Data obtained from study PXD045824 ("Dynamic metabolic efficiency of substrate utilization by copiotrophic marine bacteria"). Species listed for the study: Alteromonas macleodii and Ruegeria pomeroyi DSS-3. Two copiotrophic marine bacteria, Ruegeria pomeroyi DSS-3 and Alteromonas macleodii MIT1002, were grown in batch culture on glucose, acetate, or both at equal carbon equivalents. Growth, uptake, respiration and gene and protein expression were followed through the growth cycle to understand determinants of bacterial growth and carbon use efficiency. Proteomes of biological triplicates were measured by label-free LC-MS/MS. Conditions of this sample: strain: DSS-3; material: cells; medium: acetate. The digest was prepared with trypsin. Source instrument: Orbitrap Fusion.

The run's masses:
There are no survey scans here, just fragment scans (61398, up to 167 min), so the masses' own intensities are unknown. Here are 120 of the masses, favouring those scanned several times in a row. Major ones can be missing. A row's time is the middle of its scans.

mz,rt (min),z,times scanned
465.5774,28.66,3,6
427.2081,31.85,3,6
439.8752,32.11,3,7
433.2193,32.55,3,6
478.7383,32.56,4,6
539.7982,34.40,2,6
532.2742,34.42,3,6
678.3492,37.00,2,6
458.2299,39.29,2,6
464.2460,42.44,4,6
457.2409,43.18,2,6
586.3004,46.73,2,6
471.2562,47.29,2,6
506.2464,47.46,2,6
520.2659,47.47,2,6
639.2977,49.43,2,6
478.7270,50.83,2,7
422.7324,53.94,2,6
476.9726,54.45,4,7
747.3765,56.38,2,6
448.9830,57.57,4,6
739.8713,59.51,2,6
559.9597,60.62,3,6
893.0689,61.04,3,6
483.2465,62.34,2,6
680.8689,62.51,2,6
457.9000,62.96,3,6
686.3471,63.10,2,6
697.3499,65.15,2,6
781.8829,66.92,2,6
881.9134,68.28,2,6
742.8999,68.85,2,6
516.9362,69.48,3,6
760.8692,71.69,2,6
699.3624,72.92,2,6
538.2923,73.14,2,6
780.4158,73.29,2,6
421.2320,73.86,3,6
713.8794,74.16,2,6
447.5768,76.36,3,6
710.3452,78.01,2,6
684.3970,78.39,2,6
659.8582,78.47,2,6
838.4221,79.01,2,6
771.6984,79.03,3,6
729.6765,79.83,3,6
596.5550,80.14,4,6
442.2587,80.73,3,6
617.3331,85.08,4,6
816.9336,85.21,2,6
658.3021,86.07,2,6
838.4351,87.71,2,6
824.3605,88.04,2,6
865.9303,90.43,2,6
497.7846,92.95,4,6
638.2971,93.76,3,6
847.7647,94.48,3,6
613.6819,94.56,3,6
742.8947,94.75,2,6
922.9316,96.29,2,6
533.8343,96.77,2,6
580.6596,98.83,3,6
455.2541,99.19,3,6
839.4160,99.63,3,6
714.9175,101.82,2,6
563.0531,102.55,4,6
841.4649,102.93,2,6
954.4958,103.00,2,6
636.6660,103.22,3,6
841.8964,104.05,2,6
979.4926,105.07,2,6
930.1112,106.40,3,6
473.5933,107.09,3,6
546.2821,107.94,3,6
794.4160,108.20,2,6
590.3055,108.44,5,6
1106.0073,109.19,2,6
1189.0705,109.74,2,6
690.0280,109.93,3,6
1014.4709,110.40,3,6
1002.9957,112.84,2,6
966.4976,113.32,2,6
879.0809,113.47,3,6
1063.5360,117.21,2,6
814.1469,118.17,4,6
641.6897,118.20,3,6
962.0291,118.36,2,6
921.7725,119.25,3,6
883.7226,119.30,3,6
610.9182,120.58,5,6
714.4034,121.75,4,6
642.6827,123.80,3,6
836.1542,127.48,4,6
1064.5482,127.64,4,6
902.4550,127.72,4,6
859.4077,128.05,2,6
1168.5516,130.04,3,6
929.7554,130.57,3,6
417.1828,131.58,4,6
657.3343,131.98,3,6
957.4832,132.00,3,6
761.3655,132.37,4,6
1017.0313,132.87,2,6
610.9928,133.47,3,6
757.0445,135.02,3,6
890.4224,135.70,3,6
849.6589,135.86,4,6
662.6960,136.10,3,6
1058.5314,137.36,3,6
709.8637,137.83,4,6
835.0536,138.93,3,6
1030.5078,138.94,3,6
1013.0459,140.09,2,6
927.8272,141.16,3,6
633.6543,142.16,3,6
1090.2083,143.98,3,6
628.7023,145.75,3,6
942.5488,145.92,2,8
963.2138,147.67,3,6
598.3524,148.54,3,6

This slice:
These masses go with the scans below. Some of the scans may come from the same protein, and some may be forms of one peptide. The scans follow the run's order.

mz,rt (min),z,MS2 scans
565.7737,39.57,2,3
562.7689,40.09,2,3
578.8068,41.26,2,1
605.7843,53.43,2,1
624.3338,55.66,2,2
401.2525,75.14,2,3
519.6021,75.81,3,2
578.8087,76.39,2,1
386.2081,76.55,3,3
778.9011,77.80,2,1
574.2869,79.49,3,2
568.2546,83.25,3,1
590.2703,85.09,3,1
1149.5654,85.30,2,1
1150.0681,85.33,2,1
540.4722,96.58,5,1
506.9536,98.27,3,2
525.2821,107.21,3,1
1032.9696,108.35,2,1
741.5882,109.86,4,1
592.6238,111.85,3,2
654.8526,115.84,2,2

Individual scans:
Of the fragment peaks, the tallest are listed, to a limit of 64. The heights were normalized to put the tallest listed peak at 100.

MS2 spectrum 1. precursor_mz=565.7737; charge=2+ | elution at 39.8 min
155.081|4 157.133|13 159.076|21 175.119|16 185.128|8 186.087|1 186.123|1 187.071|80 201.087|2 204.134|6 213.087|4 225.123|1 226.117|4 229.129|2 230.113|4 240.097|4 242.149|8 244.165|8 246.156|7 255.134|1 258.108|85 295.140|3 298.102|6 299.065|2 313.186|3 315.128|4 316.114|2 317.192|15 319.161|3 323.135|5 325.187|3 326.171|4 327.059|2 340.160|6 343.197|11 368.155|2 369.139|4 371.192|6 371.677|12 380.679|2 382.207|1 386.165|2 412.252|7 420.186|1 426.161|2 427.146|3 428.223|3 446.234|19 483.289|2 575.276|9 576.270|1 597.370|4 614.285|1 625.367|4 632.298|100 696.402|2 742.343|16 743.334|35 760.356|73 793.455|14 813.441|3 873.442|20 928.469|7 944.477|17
Assignments:
175.119,y1+
246.156,y2+
317.192,y3+
446.234,y4+
575.276,y5+
632.298,y6+
760.356,y7+
380.679,y7++
873.442,y8+
944.477,y9+
187.071,b2+
258.108,b3+
371.192,b4+
229.129,y2-NH3+
428.223,y4-H2O+
614.285,y6-H2O+
742.343,y7-H2O+
743.334,y7-NH3+
371.677,y7-H2O++
240.097,b3-H2O+
159.076,a2+
230.113,a3+
343.197,a4+
157.133,int(AL-CO)
185.128,int(AL)
186.087,int(QG)
201.087,int(EA)
242.149,int(LQ)
298.102,int(GEE-H2O)
313.186,int(ALQ)
315.128,int(QGE)
316.114,int(GEE)
Interpretation: GEALQGEEAAR
Conf.: 99%
Also possible: none
Protein: Flavin-dependent thymidylate synthase (thyX, Q5LTY7)

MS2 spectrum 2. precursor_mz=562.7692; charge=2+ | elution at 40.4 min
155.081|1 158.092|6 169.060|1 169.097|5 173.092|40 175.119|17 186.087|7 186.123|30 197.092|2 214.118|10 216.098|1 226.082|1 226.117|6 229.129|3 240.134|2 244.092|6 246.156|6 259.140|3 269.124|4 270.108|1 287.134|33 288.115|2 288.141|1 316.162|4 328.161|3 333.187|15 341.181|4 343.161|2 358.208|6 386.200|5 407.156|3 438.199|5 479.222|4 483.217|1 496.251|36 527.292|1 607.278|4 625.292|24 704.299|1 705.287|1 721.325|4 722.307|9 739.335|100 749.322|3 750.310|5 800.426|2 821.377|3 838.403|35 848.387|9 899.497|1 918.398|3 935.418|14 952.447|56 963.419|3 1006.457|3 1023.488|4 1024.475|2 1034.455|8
Assignments:
175.119,y1+
246.156,y2+
333.187,y3+
496.251,y4+
625.292,y5+
739.335,y6+
838.403,y7+
952.447,y8+
1023.488,y9+
173.092,b2+
287.134,b3+
386.200,b4+
158.092,y1-NH3+
229.129,y2-NH3+
316.162,y3-NH3+
479.222,y4-NH3+
607.278,y5-H2O+
721.325,y6-H2O+
722.307,y6-NH3+
821.377,y7-NH3+
935.418,y8-NH3+
1006.457,y9-NH3+
155.081,b2-H2O+
269.124,b3-H2O+
270.108,b3-NH3+
483.217,b5-NH3+
259.140,a3+
358.208,a4+
186.087,int(AN)
186.123,int(NV-CO)
214.118,int(NV)
216.098,int(NE-CO)
226.082,int(NE-H2O)
244.092,int(NE)
328.161,int(NVN)
343.161,int(VNE)
407.156,int(NEY)
Interpretation: TANVNEYSAR
Conf.: 99%
Also possible: none
Protein: Flavin-dependent thymidylate synthase (thyX, Q5LTY7)

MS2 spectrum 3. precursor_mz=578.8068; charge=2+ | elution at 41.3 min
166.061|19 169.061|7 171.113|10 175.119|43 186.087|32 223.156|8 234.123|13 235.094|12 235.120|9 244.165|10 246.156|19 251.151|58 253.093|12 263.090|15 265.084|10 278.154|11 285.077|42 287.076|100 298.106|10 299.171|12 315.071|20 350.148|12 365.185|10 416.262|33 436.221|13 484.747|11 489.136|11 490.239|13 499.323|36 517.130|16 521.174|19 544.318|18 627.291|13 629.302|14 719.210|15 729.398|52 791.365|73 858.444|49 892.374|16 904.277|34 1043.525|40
Assignments:
175.119,y1+
246.156,y2+
416.262,y4+
544.318,y5+
729.398,y7+
858.444,y8+
1043.525,y10+
171.113,b2+
299.171,b3+
484.747,y9-H2O++
Interpretation: IGQEGQQGLAR
Conf.: 99%
Also possible: none
Protein: Flavin-dependent thymidylate synthase (thyX, Q5LTY7)

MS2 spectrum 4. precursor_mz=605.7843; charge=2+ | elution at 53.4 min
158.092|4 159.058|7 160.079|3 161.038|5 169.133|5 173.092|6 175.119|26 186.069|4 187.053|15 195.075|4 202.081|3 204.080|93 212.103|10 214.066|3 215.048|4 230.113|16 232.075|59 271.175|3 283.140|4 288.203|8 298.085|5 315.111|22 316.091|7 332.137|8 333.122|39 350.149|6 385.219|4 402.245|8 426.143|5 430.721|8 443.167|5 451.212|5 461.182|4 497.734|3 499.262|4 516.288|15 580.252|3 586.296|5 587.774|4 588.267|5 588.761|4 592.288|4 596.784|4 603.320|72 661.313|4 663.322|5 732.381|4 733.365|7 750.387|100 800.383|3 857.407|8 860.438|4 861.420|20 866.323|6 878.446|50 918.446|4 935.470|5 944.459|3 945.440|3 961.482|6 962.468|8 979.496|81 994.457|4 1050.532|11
Assignments:
175.119,y1+
288.203,y2+
402.245,y3+
516.288,y4+
603.320,y5+
750.387,y6+
878.446,y7+
979.496,y8+
1050.532,y9+
232.075,b2+
333.122,b3+
461.182,b4+
158.092,y1-NH3+
271.175,y2-NH3+
385.219,y3-NH3+
499.262,y4-NH3+
586.296,y5-NH3+
732.381,y6-H2O+
733.365,y6-NH3+
860.438,y7-H2O+
861.420,y7-NH3+
430.721,y7-H2O++
961.482,y8-H2O+
962.468,y8-NH3+
214.066,b2-H2O+
315.111,b3-H2O+
443.167,b4-H2O+
204.080,a2+
596.784,prec-H2O++
173.092,int(AT)
202.081,int(SN)
212.103,int(TQ-H2O)
230.113,int(TQ)
Interpretation: C[Carbamidomethyl]ATQFSNNIR
Conf.: 99%
Also possible: none
Protein: 3-oxoacyl-[acyl-carrier-protein] synthase III (fabH-1, Q5LUY4)

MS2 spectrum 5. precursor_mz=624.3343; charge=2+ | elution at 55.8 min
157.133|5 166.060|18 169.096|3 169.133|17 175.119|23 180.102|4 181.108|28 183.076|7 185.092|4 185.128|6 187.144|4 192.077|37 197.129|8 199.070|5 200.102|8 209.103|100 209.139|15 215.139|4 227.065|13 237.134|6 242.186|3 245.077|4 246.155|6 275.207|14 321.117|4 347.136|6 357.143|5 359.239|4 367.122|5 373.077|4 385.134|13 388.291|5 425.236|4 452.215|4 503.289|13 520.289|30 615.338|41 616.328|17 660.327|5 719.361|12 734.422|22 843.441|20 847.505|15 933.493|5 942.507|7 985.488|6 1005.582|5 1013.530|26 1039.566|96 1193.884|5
Assignments:
175.119,y1+
615.338,y5+
843.441,y7+
942.507,y8+
1039.566,y9+
520.289,y9++
209.103,b2+
181.108,a2+
169.133,int(PV-CO)
197.129,int(PV)
425.236,int(PVLD)
Interpretation: AHPVLDHGFVR
Conf.: 99%
Also possible: none
Protein: Flavin-dependent thymidylate synthase (thyX, Q5LTY7)

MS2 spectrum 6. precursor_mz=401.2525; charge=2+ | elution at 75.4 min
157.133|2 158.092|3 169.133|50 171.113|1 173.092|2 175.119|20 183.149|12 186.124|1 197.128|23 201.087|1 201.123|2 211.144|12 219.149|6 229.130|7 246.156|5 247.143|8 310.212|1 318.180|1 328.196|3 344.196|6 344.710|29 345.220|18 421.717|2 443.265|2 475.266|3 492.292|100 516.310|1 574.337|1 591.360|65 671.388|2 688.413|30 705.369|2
Assignments:
175.119,y1+
246.156,y2+
345.220,y3+
492.292,y4+
591.360,y5+
688.413,y6+
344.710,y6++
211.144,b2+
310.212,b3+
158.092,y1-NH3+
229.130,y2-NH3+
328.196,y3-NH3+
475.266,y4-NH3+
574.337,y5-NH3+
671.388,y6-NH3+
183.149,a2+
169.133,int(PV-CO)
171.113,int(VA)
197.128,int(PV)
219.149,int(VF-CO)
247.143,int(VF)
318.180,int(FVA)
344.196,int(PVF)
443.265,int(PVFV)
Interpretation: LPVFVAR
Conf.: 99%
Also possible: none
Protein: Flavin-dependent thymidylate synthase (thyX, Q5LTY7)

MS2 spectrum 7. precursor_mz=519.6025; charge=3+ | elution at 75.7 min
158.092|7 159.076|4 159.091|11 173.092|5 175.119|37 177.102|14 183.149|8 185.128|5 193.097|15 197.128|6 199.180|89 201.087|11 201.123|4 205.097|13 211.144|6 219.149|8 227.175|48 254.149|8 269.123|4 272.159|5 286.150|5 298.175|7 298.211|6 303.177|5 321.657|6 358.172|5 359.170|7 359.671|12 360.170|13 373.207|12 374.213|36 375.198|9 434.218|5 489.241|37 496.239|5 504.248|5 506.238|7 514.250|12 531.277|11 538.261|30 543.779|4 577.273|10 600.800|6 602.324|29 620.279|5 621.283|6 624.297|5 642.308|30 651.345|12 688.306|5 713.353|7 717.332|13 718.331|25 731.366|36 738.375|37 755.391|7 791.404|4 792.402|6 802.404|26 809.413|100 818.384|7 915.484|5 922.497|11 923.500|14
Assignments:
175.119,y1+
303.177,y2+
374.213,y3+
489.241,y4+
602.324,y5+
731.366,y6+
802.404,y7+
915.484,y8+
211.144,b2+
298.175,b3+
514.250,b5+
642.308,b6+
755.391,b7+
158.092,y1-NH3+
286.150,y2-NH3+
713.353,y6-H2O+
496.239,b5-H2O+
624.297,b6-H2O+
183.149,a2+
173.092,int(AE-CO)
185.128,int(LA)
201.087,int(AE)
201.123,int(LS)
Interpretation: PLSSEQLAEIDAQR
Conf.: 99%
Also possible: none
Protein: Flavin-dependent thymidylate synthase (thyX, Q5LTY7)
Looks chimeric with: LLASIYAER, charge 2, m/z 518.29; its peaks: b2+ 227.175, b3+ 298.211, y3+ 375.198, y4+ 538.261, y5+ 651.345, y6+ 738.375, y7+ 809.413, y8+ 922.497

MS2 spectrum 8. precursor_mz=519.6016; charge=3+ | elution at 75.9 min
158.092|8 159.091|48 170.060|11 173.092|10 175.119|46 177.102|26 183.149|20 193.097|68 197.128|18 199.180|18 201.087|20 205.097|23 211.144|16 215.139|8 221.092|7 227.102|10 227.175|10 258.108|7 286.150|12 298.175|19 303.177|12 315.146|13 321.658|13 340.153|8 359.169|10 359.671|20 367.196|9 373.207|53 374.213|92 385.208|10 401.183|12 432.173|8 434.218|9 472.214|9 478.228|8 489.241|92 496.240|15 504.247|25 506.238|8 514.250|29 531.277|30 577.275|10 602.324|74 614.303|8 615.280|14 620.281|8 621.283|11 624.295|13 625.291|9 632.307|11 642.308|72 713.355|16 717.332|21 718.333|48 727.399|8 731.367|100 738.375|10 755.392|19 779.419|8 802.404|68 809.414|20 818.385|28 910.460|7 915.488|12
The same precursor as scan 7 and at about the same time. Recurring here: that scan's y1+, y2+, y3+, y4+, y5+, y6+, y7+ and y8+.
Assignments:
175.119,y1+
303.177,y2+
374.213,y3+
489.241,y4+
602.324,y5+
731.367,y6+
802.404,y7+
915.488,y8+
211.144,b2+
298.175,b3+
385.208,b4+
514.250,b5+
642.308,b6+
755.392,b7+
158.092,y1-NH3+
286.150,y2-NH3+
472.214,y4-NH3+
713.355,y6-H2O+
367.196,b4-H2O+
496.240,b5-H2O+
624.295,b6-H2O+
183.149,a2+
727.399,a7+
173.092,int(AE-CO)
201.087,int(AE)
258.108,int(EQ)
432.173,int(SSEQ)
Interpretation: PLSSEQLAEIDAQR
Conf.: 99%
Also possible: none
Protein: Flavin-dependent thymidylate synthase (thyX, Q5LTY7)

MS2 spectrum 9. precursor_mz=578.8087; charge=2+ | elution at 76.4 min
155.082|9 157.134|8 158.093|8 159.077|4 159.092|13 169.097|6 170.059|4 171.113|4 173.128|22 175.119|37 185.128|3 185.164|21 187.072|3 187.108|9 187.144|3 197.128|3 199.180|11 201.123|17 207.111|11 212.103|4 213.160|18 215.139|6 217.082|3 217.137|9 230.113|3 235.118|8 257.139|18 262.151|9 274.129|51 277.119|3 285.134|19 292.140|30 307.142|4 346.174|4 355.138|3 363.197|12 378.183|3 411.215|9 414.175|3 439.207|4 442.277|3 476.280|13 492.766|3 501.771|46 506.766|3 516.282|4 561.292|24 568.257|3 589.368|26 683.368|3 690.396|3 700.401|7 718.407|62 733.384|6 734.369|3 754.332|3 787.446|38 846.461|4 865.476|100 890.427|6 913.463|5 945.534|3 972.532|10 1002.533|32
Assignments:
175.119,y1+
363.197,y3+
476.280,y4+
589.368,y5+
718.407,y6+
865.476,y7+
1002.533,y8+
501.771,y8++
155.082,b2+
292.140,b3+
439.207,b4+
568.257,b5+
158.093,y1-NH3+
346.174,y3-NH3+
700.401,y6-H2O+
492.766,y8-H2O++
274.129,b3-H2O+
411.215,a4+
173.128,int(LS-CO)
201.123,int(LS)
235.118,int(PH)
257.139,int(HF-CO)
277.119,int(FE)
285.134,int(HF)
414.175,int(HFE)
Interpretation: GPHFEILSTR
Conf.: 99%
Also possible: none
Protein: 3-oxoacyl-[acyl-carrier-protein] synthase III (fabH-1, Q5LUY4)

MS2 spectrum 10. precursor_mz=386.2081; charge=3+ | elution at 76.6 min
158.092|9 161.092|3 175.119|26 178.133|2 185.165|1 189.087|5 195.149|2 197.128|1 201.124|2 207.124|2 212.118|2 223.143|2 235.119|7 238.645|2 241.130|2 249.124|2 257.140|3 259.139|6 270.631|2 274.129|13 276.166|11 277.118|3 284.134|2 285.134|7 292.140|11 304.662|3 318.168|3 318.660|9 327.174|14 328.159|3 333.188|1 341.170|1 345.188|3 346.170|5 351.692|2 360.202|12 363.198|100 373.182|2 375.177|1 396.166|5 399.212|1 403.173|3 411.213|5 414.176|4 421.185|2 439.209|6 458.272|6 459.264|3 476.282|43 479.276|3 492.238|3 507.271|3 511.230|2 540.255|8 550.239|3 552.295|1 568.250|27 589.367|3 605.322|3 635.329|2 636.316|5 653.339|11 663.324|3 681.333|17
Same neutral mass as scan 9, at another charge and at about the same time. The peaks in common include scan 9's b3+, b4+, b5+, y1+, y3+, y4+ and y5+.
Assignments:
175.119,y1+
276.166,y2+
363.198,y3+
476.282,y4+
238.645,y4++
589.367,y5+
292.140,b3+
439.209,b4+
568.250,b5+
681.333,b6+
341.170,b6++
158.092,y1-NH3+
259.139,y2-NH3+
345.188,y3-H2O+
346.170,y3-NH3+
458.272,y4-H2O+
274.129,b3-H2O+
550.239,b5-H2O+
663.324,b6-H2O+
411.213,a4+
540.255,a5+
653.339,a6+
161.092,int(ST-CO)
189.087,int(ST)
201.124,int(LS)
207.124,int(PH-CO)
235.119,int(PH)
249.124,int(FE-CO)
257.140,int(HF-CO)
277.118,int(FE)
285.134,int(HF)
396.166,int(HFE-H2O)
414.176,int(HFE)
511.230,int(PHFE)
Interpretation: GPHFEILSTR
Conf.: 99%
Also possible: none
Protein: 3-oxoacyl-[acyl-carrier-protein] synthase III (fabH-1, Q5LUY4)

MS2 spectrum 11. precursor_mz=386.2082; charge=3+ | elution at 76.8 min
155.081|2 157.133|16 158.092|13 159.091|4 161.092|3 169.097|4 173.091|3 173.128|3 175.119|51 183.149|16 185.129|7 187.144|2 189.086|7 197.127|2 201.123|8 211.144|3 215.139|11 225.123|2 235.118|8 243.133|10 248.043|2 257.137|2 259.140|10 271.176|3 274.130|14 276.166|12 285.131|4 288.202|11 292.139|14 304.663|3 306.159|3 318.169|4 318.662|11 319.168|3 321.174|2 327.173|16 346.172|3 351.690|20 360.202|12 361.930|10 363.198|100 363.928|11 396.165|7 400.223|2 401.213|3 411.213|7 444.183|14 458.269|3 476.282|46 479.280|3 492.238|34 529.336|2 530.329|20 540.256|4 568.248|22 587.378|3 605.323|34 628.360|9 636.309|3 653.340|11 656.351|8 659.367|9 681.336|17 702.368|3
Same neutral mass as scan 9, in a different charge state and at about the same time. Recurring here: scan 9's b2+, b3+, b5+, y1+, y3+ and y4+.
Assignments:
175.119,y1+
276.166,y2+
363.198,y3+
476.282,y4+
155.081,b2+
292.139,b3+
568.248,b5+
681.336,b6+
158.092,y1-NH3+
259.140,y2-NH3+
346.172,y3-NH3+
458.269,y4-H2O+
274.130,b3-H2O+
540.256,a5+
653.340,a6+
161.092,int(ST-CO)
173.128,int(LS-CO)
189.086,int(ST)
201.123,int(LS)
215.139,int(EI-CO)
225.123,int(EI-H2O)
235.118,int(PH)
243.133,int(EI)
257.137,int(HF-CO)
285.131,int(HF)
Interpretation: GPHFEILSTR
Conf.: 99%
Also possible: none
Protein: 3-oxoacyl-[acyl-carrier-protein] synthase III (fabH-1, Q5LUY4)

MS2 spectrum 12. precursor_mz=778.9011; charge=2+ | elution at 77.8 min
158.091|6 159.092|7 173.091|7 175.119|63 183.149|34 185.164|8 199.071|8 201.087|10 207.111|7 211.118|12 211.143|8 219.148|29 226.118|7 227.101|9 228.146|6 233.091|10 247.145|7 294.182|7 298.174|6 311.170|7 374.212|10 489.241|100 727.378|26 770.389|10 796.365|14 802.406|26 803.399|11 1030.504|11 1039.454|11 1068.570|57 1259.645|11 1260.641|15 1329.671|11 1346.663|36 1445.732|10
Same neutral mass as scan 7, at another charge, but 2 min later. Recurring here: scan 7's b2+, b3+, y1+, y3+, y4+ and y7+.
Assignments:
175.119,y1+
374.212,y3+
489.241,y4+
802.406,y7+
1259.645,y11+
1346.663,y12+
211.143,b2+
298.174,b3+
1068.570,b10+
158.091,y1-NH3+
183.149,a2+
770.389,prec-NH3++
173.091,int(AE-CO)
201.087,int(AE)
1260.641,y11+ M+1
Interpretation: PLSSEQLAEIDAQR
Conf.: 75%
Also possible: ARAEVAELLDGQER (prob. 10%)
Protein: Flavin-dependent thymidylate synthase (thyX, Q5LTY7), if the peptide is right

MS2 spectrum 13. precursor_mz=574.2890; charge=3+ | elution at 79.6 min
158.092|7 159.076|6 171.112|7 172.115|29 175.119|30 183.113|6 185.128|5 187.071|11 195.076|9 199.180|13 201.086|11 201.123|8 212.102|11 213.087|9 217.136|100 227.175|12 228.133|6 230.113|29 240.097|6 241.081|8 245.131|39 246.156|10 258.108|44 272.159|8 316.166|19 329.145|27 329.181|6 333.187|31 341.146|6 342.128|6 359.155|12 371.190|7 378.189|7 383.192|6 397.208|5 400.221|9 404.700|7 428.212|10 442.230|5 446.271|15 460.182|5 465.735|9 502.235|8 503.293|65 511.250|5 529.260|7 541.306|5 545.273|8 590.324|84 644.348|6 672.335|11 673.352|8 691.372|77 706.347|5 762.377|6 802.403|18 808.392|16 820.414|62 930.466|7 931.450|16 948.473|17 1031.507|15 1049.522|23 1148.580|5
Assignments:
175.119,y1+
246.156,y2+
333.187,y3+
446.271,y4+
503.293,y5+
590.324,y6+
691.372,y7+
820.414,y8+
948.473,y9+
1049.522,y10+
1148.580,y11+
245.131,b2+
316.166,b3+
502.235,b5+
672.335,b7+
158.092,y1-NH3+
802.403,y8-H2O+
930.466,y9-H2O+
931.450,y9-NH3+
465.735,y9-H2O++
1031.507,y10-H2O+
217.136,a2+
159.076,int(SA)
171.112,int(AV)
183.113,int(VT-H2O)
185.128,int(LA)
187.071,int(GE)
201.086,int(EA)
201.123,int(VT)
212.102,int(TQ-H2O)
230.113,int(TQ)
240.097,int(QE-H2O)
258.108,int(QE)
272.159,int(AVT)
329.145,int(AGEA)
329.181,int(VTQ)
341.146,int(TQE-H2O)
359.155,int(TQE)
371.190,int(LAGE)
400.221,int(AVTQ)
Interpretation: MLAGEAVTQETSGLSAR
Conf.: 99%
Also possible: none
Protein: Flavin-dependent thymidylate synthase (thyX, Q5LTY7)

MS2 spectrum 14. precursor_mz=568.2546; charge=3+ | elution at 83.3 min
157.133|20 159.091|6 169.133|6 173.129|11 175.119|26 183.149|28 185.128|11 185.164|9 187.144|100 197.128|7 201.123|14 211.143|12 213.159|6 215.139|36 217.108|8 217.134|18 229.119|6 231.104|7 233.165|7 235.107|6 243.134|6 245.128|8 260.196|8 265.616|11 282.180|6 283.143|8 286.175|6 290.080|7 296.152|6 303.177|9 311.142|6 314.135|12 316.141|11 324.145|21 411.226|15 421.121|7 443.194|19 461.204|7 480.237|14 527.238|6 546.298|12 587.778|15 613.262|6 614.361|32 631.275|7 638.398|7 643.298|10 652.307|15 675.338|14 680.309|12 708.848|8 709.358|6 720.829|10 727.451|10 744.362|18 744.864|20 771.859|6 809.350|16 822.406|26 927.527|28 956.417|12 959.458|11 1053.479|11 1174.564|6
Assignments:
260.196,y2+
680.309,y5+
809.350,y6+
956.417,y7+
1053.479,y8+
527.238,y8++
324.145,b2+
461.204,b3+
231.104,b3++
443.194,b3-H2O+
265.616,b4-H2O++
631.275,b5-H2O+
316.141,b5-H2O++
296.152,a2+
159.091,imm. W
Interpretation: HWHSTPFEMC[Carbamidomethyl]ELK picked at isotope +1
Conf.: 99%
Also possible: none
Protein: Flavin-dependent thymidylate synthase (thyX, Q5LTY7)

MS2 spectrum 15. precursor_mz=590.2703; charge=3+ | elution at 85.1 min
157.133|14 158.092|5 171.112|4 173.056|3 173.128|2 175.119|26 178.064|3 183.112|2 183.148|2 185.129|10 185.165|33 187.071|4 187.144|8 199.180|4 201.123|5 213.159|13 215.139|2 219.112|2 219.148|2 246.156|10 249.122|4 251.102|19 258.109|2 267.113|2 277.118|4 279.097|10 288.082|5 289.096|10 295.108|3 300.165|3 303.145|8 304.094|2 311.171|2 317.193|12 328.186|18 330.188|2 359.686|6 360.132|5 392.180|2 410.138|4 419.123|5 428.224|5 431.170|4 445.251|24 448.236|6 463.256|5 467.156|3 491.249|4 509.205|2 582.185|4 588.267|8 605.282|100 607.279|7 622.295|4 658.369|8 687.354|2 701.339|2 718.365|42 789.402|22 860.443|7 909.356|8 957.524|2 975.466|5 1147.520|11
Assignments:
175.119,y1+
246.156,y2+
317.193,y3+
445.251,y4+
605.282,y5+
303.145,y5++
718.365,y6+
359.686,y6++
789.402,y7+
860.443,y8+
975.466,y9+
1147.520,y11+
213.159,b2+
328.186,b3+
491.249,b4+
622.295,b5+
909.356,b8+
158.092,y1-NH3+
300.165,y3-NH3+
428.224,y4-NH3+
701.339,y6-NH3+
185.165,a2+
463.256,a4+
157.133,int(AI-CO)
173.056,int(GD)
185.129,int(AI)
187.071,int(DA)
251.102,int(DY-CO)
258.109,int(DAA)
267.113,int(YM-CO)
279.097,int(DY)
288.082,int(GDD)
289.096,int(C[Carbamidomethyl]Q)
295.108,int(YM)
304.094,int(MGD)
360.132,int(C[Carbamidomethyl]QA)
392.180,int(IDY)
410.138,int(DYM)
419.123,int(MGDD)
431.170,int(C[Carbamidomethyl]QAA)
467.156,int(DYMG)
Interpretation: VIDYMGDDAAIC[Carbamidomethyl]QAAR
Conf.: 99%
Also possible: none
Protein: Flavin-dependent thymidylate synthase (thyX, Q5LTY7)

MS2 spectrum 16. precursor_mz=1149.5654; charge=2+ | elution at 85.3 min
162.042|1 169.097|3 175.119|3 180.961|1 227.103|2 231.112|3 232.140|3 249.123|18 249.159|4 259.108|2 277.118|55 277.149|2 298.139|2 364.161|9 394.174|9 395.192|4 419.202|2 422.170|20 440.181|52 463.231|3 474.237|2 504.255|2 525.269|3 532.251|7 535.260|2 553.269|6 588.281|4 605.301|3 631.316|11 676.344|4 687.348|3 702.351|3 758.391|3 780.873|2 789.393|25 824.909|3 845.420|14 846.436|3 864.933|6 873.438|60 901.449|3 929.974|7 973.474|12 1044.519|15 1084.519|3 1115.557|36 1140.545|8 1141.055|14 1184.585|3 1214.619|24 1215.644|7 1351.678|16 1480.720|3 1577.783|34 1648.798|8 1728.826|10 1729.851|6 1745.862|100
Assignments:
175.119,y1+
232.140,y2+
474.237,y4+
588.281,y5+
687.348,y6+
758.391,y7+
845.420,y8+
973.474,y9+
1044.519,y10+
1115.557,y11+
1214.619,y12+
1351.678,y13+
676.344,y13++
1480.720,y14+
1577.783,y15+
789.393,y15++
1648.798,y16+
824.909,y16++
1745.862,y17+
873.438,y17++
929.974,y18++
277.118,b2+
440.181,b3+
553.269,b4+
1084.519,b9+
780.873,y15-NH3++
1728.826,y17-NH3+
864.933,y17-NH3++
259.108,b2-H2O+
422.170,b3-H2O+
535.260,b4-H2O+
249.123,a2+
525.269,a4+
1140.545,prec-H2O++
1141.055,prec-NH3++
169.097,int(PA)
227.103,int(PE)
298.139,int(APE)
364.161,int(PEH)
395.192,int(PAPE)
463.231,int(PEHV)
532.251,int(PAPEH)
605.301,int(PEHVAA)
631.316,int(PAPEHV)
Interpretation: EFYIPAPEHVAAQSAVNNQGR
Conf.: 99%
Also possible: none
Protein: Flavin-dependent thymidylate synthase (thyX, Q5LTY7)

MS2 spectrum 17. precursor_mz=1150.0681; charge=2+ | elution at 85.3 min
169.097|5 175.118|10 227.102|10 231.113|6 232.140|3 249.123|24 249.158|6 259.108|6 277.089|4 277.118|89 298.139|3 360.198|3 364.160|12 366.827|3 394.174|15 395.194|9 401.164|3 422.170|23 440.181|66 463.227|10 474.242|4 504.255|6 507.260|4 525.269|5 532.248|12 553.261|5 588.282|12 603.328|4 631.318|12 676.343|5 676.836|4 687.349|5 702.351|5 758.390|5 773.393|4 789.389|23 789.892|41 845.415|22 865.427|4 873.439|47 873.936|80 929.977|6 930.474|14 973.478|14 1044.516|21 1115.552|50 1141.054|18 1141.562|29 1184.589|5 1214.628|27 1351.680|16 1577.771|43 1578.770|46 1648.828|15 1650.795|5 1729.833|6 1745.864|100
Assignments:
175.118,y1+
232.140,y2+
360.198,y3+
474.242,y4+
588.282,y5+
687.349,y6+
758.390,y7+
845.415,y8+
973.478,y9+
1044.516,y10+
1115.552,y11+
1214.628,y12+
1351.680,y13+
676.343,y13++
1577.771,y15+
789.389,y15++
1648.828,y16+
1745.864,y17+
873.439,y17++
929.977,y18++
277.118,b2+
440.181,b3+
553.261,b4+
259.108,b2-H2O+
422.170,b3-H2O+
249.123,a2+
525.269,a4+
1141.054,prec-NH3++
169.097,int(PA)
227.102,int(PE)
298.139,int(APE)
364.160,int(PEH)
395.194,int(PAPE)
463.227,int(PEHV)
532.248,int(PAPEH)
631.318,int(PAPEHV)
789.892,y15++ M+1
873.936,y17++ M+1
930.474,y18++ M+1
1141.562,prec-NH3++ M+1
1578.770,y15+ M+1
Interpretation: EFYIPAPEHVAAQSAVNNQGR picked at isotope +1
Conf.: 99%
Also possible: none
Protein: Flavin-dependent thymidylate synthase (thyX, Q5LTY7)

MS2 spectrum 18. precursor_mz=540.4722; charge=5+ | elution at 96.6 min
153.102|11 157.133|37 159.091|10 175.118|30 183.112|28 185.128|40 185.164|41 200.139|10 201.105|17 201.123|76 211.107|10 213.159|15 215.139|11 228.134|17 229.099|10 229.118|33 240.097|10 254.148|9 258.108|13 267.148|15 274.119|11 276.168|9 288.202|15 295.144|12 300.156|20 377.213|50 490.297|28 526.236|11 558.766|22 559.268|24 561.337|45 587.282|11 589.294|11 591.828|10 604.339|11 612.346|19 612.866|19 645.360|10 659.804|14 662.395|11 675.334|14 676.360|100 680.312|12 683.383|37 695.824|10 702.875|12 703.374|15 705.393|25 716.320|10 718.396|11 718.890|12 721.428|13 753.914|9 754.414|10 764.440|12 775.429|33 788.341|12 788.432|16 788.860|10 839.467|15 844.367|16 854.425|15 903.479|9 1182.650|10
Assignments:
612.346,y5+
683.383,y6+
839.467,y8+
229.118,b2+
764.440,y7-H2O+
211.107,b2-H2O+
201.123,a2+
Interpretation: EVLPMVSQHIADHMAAEGVANTHLK
Conf.: 60%
Also possible: none
Protein: 3-oxoacyl-[acyl-carrier-protein] synthase III (fabH-1, Q5LUY4), if the peptide is right
Looks chimeric with: LAESWEQVDALTTR, charge 3, m/z 540.27; its peaks: y1+ 175.118, b2+ 185.128, y2+ 276.168, y3+ 377.213, y4+ 490.297, y5+ 561.337, b5+ 587.282, y6+ 676.360, b6+ 716.320, y7+ 775.429

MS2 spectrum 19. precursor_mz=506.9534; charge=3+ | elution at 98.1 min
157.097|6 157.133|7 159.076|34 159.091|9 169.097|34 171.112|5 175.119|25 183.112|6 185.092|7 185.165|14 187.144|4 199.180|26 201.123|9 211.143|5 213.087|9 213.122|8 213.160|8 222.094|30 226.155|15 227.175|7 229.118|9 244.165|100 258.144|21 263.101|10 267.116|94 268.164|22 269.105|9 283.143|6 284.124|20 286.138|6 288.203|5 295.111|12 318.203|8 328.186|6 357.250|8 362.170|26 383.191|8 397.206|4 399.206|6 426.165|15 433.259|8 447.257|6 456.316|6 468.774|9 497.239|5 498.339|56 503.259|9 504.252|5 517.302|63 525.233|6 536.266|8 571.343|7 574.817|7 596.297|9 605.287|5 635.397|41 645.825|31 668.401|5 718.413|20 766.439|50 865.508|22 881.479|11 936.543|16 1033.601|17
Assignments:
175.119,y1+
288.203,y2+
498.339,y4+
635.397,y5+
318.203,y5++
766.439,y6+
865.508,y7+
433.259,y7++
936.543,y8+
468.774,y8++
1033.601,y9+
517.302,y9++
574.817,y10++
159.076,b2+
258.144,b3+
268.164,int(PAV)
284.124,int(DPA)
328.186,int(VLD)
383.191,int(DPAV)
397.206,int(LDPA)
399.206,int(PAVM)
536.266,int(PAVMH)
Interpretation: TGVLDPAVMHPLLR
Conf.: 99%
Also possible: none
Protein: 3-oxoacyl-[acyl-carrier-protein] synthase III (fabH-1, Q5LUY4)

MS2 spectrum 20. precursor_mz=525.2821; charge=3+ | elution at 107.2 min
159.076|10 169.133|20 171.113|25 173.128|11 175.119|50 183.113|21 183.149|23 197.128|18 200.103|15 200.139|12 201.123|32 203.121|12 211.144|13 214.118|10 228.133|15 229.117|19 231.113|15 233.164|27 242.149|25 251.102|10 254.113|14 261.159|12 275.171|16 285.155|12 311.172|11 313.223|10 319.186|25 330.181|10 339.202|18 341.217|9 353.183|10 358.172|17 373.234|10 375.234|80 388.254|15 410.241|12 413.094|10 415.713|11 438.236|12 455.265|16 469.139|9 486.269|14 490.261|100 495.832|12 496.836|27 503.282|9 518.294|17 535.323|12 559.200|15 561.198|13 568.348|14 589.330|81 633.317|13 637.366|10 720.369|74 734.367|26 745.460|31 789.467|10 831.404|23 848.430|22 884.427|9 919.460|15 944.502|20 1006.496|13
Assignments:
175.119,y1+
375.234,y3+
490.261,y4+
589.330,y5+
720.369,y6+
848.430,y7+
919.460,y8+
1006.496,y9+
171.113,b2+
242.149,b3+
341.217,b4+
455.265,b5+
568.348,b6+
831.404,y7-NH3+
415.713,y7-H2O++
438.236,b5-NH3+
637.366,b7-H2O+
313.223,a4+
159.076,int(SA)
173.128,int(LS-CO)
183.113,int(LS-H2O)
200.103,int(AQ)
200.139,int(NL-CO)
201.123,int(LS)
214.118,int(VN)
228.133,int(NL)
285.155,int(AVN)
Interpretation: LGAVNLSAQMVDSLR
Conf.: 99%
Also possible: none
Protein: Flavin-dependent thymidylate synthase (thyX, Q5LTY7)
Looks chimeric with: LFPSSVPLTDELTR, charge 3, m/z 525.62; its peaks: b2+ 261.159, y4+ 518.294, y5+ 633.317, y6+ 734.367, y8+ 944.502

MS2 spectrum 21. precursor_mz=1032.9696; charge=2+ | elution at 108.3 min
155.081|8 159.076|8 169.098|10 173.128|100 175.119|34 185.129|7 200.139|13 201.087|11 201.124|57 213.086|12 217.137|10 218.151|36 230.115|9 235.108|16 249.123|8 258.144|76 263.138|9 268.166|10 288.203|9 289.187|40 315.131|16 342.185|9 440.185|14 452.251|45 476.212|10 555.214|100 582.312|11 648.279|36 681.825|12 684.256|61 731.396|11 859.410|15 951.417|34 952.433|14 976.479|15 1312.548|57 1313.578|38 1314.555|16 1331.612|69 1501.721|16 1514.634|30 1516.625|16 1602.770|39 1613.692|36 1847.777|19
Assignments:
218.151,y2+
289.187,y3+
452.251,y4+
440.185,b4+
555.214,b5+
684.256,b6+
951.417,b9+
476.212,b9++
1312.548,b12+
1514.634,b14+
1613.692,b15+
1847.777,b17+
200.139,y2-H2O+
201.124,y2-NH3+
155.081,int(PG)
235.108,int(YA)
263.138,int(VY)
268.166,int(PGI)
Interpretation: [Gln->pyro-Glu]-QRGDDEPGIMTEMAVYAAK
Conf.: 99%
Also possible: none
Protein: 3-oxoacyl-[acyl-carrier-protein] synthase III (fabH-1, Q5LUY4)

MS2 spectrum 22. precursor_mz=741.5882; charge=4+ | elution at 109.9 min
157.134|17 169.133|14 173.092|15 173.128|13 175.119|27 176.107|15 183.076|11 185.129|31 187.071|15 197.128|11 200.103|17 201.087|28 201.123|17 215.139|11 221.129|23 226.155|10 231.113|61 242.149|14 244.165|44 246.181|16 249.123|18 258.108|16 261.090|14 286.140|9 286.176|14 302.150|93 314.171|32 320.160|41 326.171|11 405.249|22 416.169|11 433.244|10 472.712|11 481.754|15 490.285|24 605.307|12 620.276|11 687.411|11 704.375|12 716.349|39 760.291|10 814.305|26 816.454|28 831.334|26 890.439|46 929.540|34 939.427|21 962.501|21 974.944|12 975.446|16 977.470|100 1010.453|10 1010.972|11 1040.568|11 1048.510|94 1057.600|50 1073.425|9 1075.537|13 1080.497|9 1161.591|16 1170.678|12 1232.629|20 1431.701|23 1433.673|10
Assignments:
246.181,y2+
1075.537,y9+
1431.701,y12+
716.349,y12++
939.427,y16++
974.944,y17++
1010.453,y18++
760.291,b7+
831.334,b8+
814.305,b8-NH3+
975.446,y17++ M+1
Interpretation: MNAENAEAIAAGEMEPMQHSSEEFIVK
Conf.: 90%
Also possible: none
Protein: 3-oxoacyl-[acyl-carrier-protein] synthase III (fabH-1, Q5LUY4)
Looks chimeric with: FTALASGEVDMLAR, charge 2, m/z 740.88; its peaks: y1+ 175.119, b2+ 249.123, b3+ 320.160, b4+ 433.244, y5+ 605.307, y6+ 704.375, y8+ 890.439, y9+ 977.470, y10+ 1048.510, y11+ 1161.591, y12+ 1232.629

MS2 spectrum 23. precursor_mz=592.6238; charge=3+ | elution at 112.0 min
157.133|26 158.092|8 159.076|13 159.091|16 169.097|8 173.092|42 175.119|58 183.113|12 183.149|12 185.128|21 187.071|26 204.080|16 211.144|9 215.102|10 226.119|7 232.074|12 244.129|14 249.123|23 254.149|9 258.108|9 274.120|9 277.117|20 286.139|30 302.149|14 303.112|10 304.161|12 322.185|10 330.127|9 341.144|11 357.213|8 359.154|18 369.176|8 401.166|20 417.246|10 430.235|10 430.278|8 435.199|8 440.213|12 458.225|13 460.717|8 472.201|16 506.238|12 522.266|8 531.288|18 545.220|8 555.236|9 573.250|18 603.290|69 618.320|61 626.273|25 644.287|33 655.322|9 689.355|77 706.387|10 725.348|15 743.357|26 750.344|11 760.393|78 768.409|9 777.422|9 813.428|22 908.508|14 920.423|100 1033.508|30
Assignments:
175.119,y1+
304.161,y2+
417.246,y3+
531.288,y4+
618.320,y5+
689.355,y6+
760.393,y7+
920.423,y8+
460.717,y8++
1033.508,y9+
173.092,b2+
244.129,b3+
359.154,b4+
458.225,b5+
573.250,b6+
644.287,b7+
743.357,b8+
158.092,y1-NH3+
226.119,b3-H2O+
341.144,b4-H2O+
440.213,b5-H2O+
555.236,b6-H2O+
626.273,b7-H2O+
725.348,b8-H2O+
159.076,int(AS)
187.071,int(AD)
204.080,int(C[Carbamidomethyl]A-CO)
215.102,int(DV)
232.074,int(C[Carbamidomethyl]A)
258.108,int(AAD)
274.120,int(IC[Carbamidomethyl])
286.139,int(ADV)
303.112,int(C[Carbamidomethyl]AA)
330.127,int(DVD)
401.166,int(ADVD)
Interpretation: TAADVDAVIC[Carbamidomethyl]AASNLER
Conf.: 99%
Also possible: none
Protein: 3-oxoacyl-[acyl-carrier-protein] synthase III (fabH-1, Q5LUY4)

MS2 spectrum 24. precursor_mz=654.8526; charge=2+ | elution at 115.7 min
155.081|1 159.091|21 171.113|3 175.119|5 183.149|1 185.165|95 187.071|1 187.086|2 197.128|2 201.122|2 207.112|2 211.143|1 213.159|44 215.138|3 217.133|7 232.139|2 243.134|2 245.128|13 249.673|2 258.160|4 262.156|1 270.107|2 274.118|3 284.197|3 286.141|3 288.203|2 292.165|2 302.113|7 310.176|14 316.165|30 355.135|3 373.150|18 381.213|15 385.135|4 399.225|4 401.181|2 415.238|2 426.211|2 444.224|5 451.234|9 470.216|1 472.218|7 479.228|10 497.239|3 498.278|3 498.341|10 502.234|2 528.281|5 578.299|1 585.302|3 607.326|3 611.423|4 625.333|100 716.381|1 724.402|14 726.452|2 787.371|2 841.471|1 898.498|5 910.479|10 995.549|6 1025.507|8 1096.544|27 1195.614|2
Assignments:
310.176,y2+
381.213,y3+
528.281,y4+
625.333,y5+
724.402,y6+
910.479,y7+
1025.507,y8+
1096.544,y9+
1195.614,y10+
213.159,b2+
284.197,b3+
399.225,b4+
585.302,b5+
292.165,y2-H2O+
185.165,a2+
171.113,int(VA)
187.071,int(AD)
197.128,int(VP)
217.133,int(PF-CO)
245.128,int(PF)
274.118,int(DW-CO)
286.141,int(VAD)
302.113,int(DW)
316.165,int(PFA)
373.150,int(ADW)
401.181,int(DWV)
472.218,int(VADW)
479.228,int(PFAY)
159.091,imm. W
Interpretation: LVADWVPFAYK
Conf.: 99%
Also possible: none
Protein: Flavin-dependent thymidylate synthase (thyX, Q5LTY7)

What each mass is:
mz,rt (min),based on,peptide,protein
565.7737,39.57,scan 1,GEALQGEEAAR,thyX
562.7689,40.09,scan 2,TANVNEYSAR,thyX
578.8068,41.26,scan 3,IGQEGQQGLAR,thyX
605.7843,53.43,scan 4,C[Carbamidomethyl]ATQFSNNIR,fabH-1
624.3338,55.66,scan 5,AHPVLDHGFVR,thyX
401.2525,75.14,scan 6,LPVFVAR,thyX
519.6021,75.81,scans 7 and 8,PLSSEQLAEIDAQR,thyX
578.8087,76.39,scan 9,GPHFEILSTR,fabH-1
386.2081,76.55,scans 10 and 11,GPHFEILSTR,fabH-1
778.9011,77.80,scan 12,PLSSEQLAEIDAQR (uncertain),"thyX, if the peptide is right"
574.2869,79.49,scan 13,MLAGEAVTQETSGLSAR,thyX
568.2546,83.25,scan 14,HWHSTPFEMC[Carbamidomethyl]ELK picked at isotope +1,thyX
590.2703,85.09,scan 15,VIDYMGDDAAIC[Carbamidomethyl]QAAR,thyX
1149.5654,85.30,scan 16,EFYIPAPEHVAAQSAVNNQGR,thyX
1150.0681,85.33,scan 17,EFYIPAPEHVAAQSAVNNQGR picked at isotope +1,thyX
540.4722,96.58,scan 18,EVLPMVSQHIADHMAAEGVANTHLK (uncertain),"fabH-1, if the peptide is right"
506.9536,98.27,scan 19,TGVLDPAVMHPLLR,fabH-1
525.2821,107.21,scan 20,LGAVNLSAQMVDSLR,thyX
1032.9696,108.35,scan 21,[Gln->pyro-Glu]-QRGDDEPGIMTEMAVYAAK,fabH-1
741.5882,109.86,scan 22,MNAENAEAIAAGEMEPMQHSSEEFIVK,fabH-1
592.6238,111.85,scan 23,TAADVDAVIC[Carbamidomethyl]AASNLER,fabH-1
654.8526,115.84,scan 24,LVADWVPFAYK,thyX

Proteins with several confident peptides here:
- Scans 1, 2, 3, 5, 6, 7, 8, 13, 14, 15, 16, 17, 20 and 24: 12 peptides of Flavin-dependent thymidylate synthase (thyX, Q5LTY7). These scans cover residues 2-15, 36-62, 85-97, 102-108, 115-124, 131-162, 182-192, 242-252, 259-273 and 275-291 of its 302 residues. Scan 12 may belong here too.
- Scans 4, 9, 10, 11, 19, 21, 22 and 23: 6 peptides of 3-oxoacyl-[acyl-carrier-protein] synthase III (fabH-1, Q5LUY4). These scans cover residues 34-60, 73-105, 114-130 and 218-237 of its 375 residues. Scan 18 may belong here too.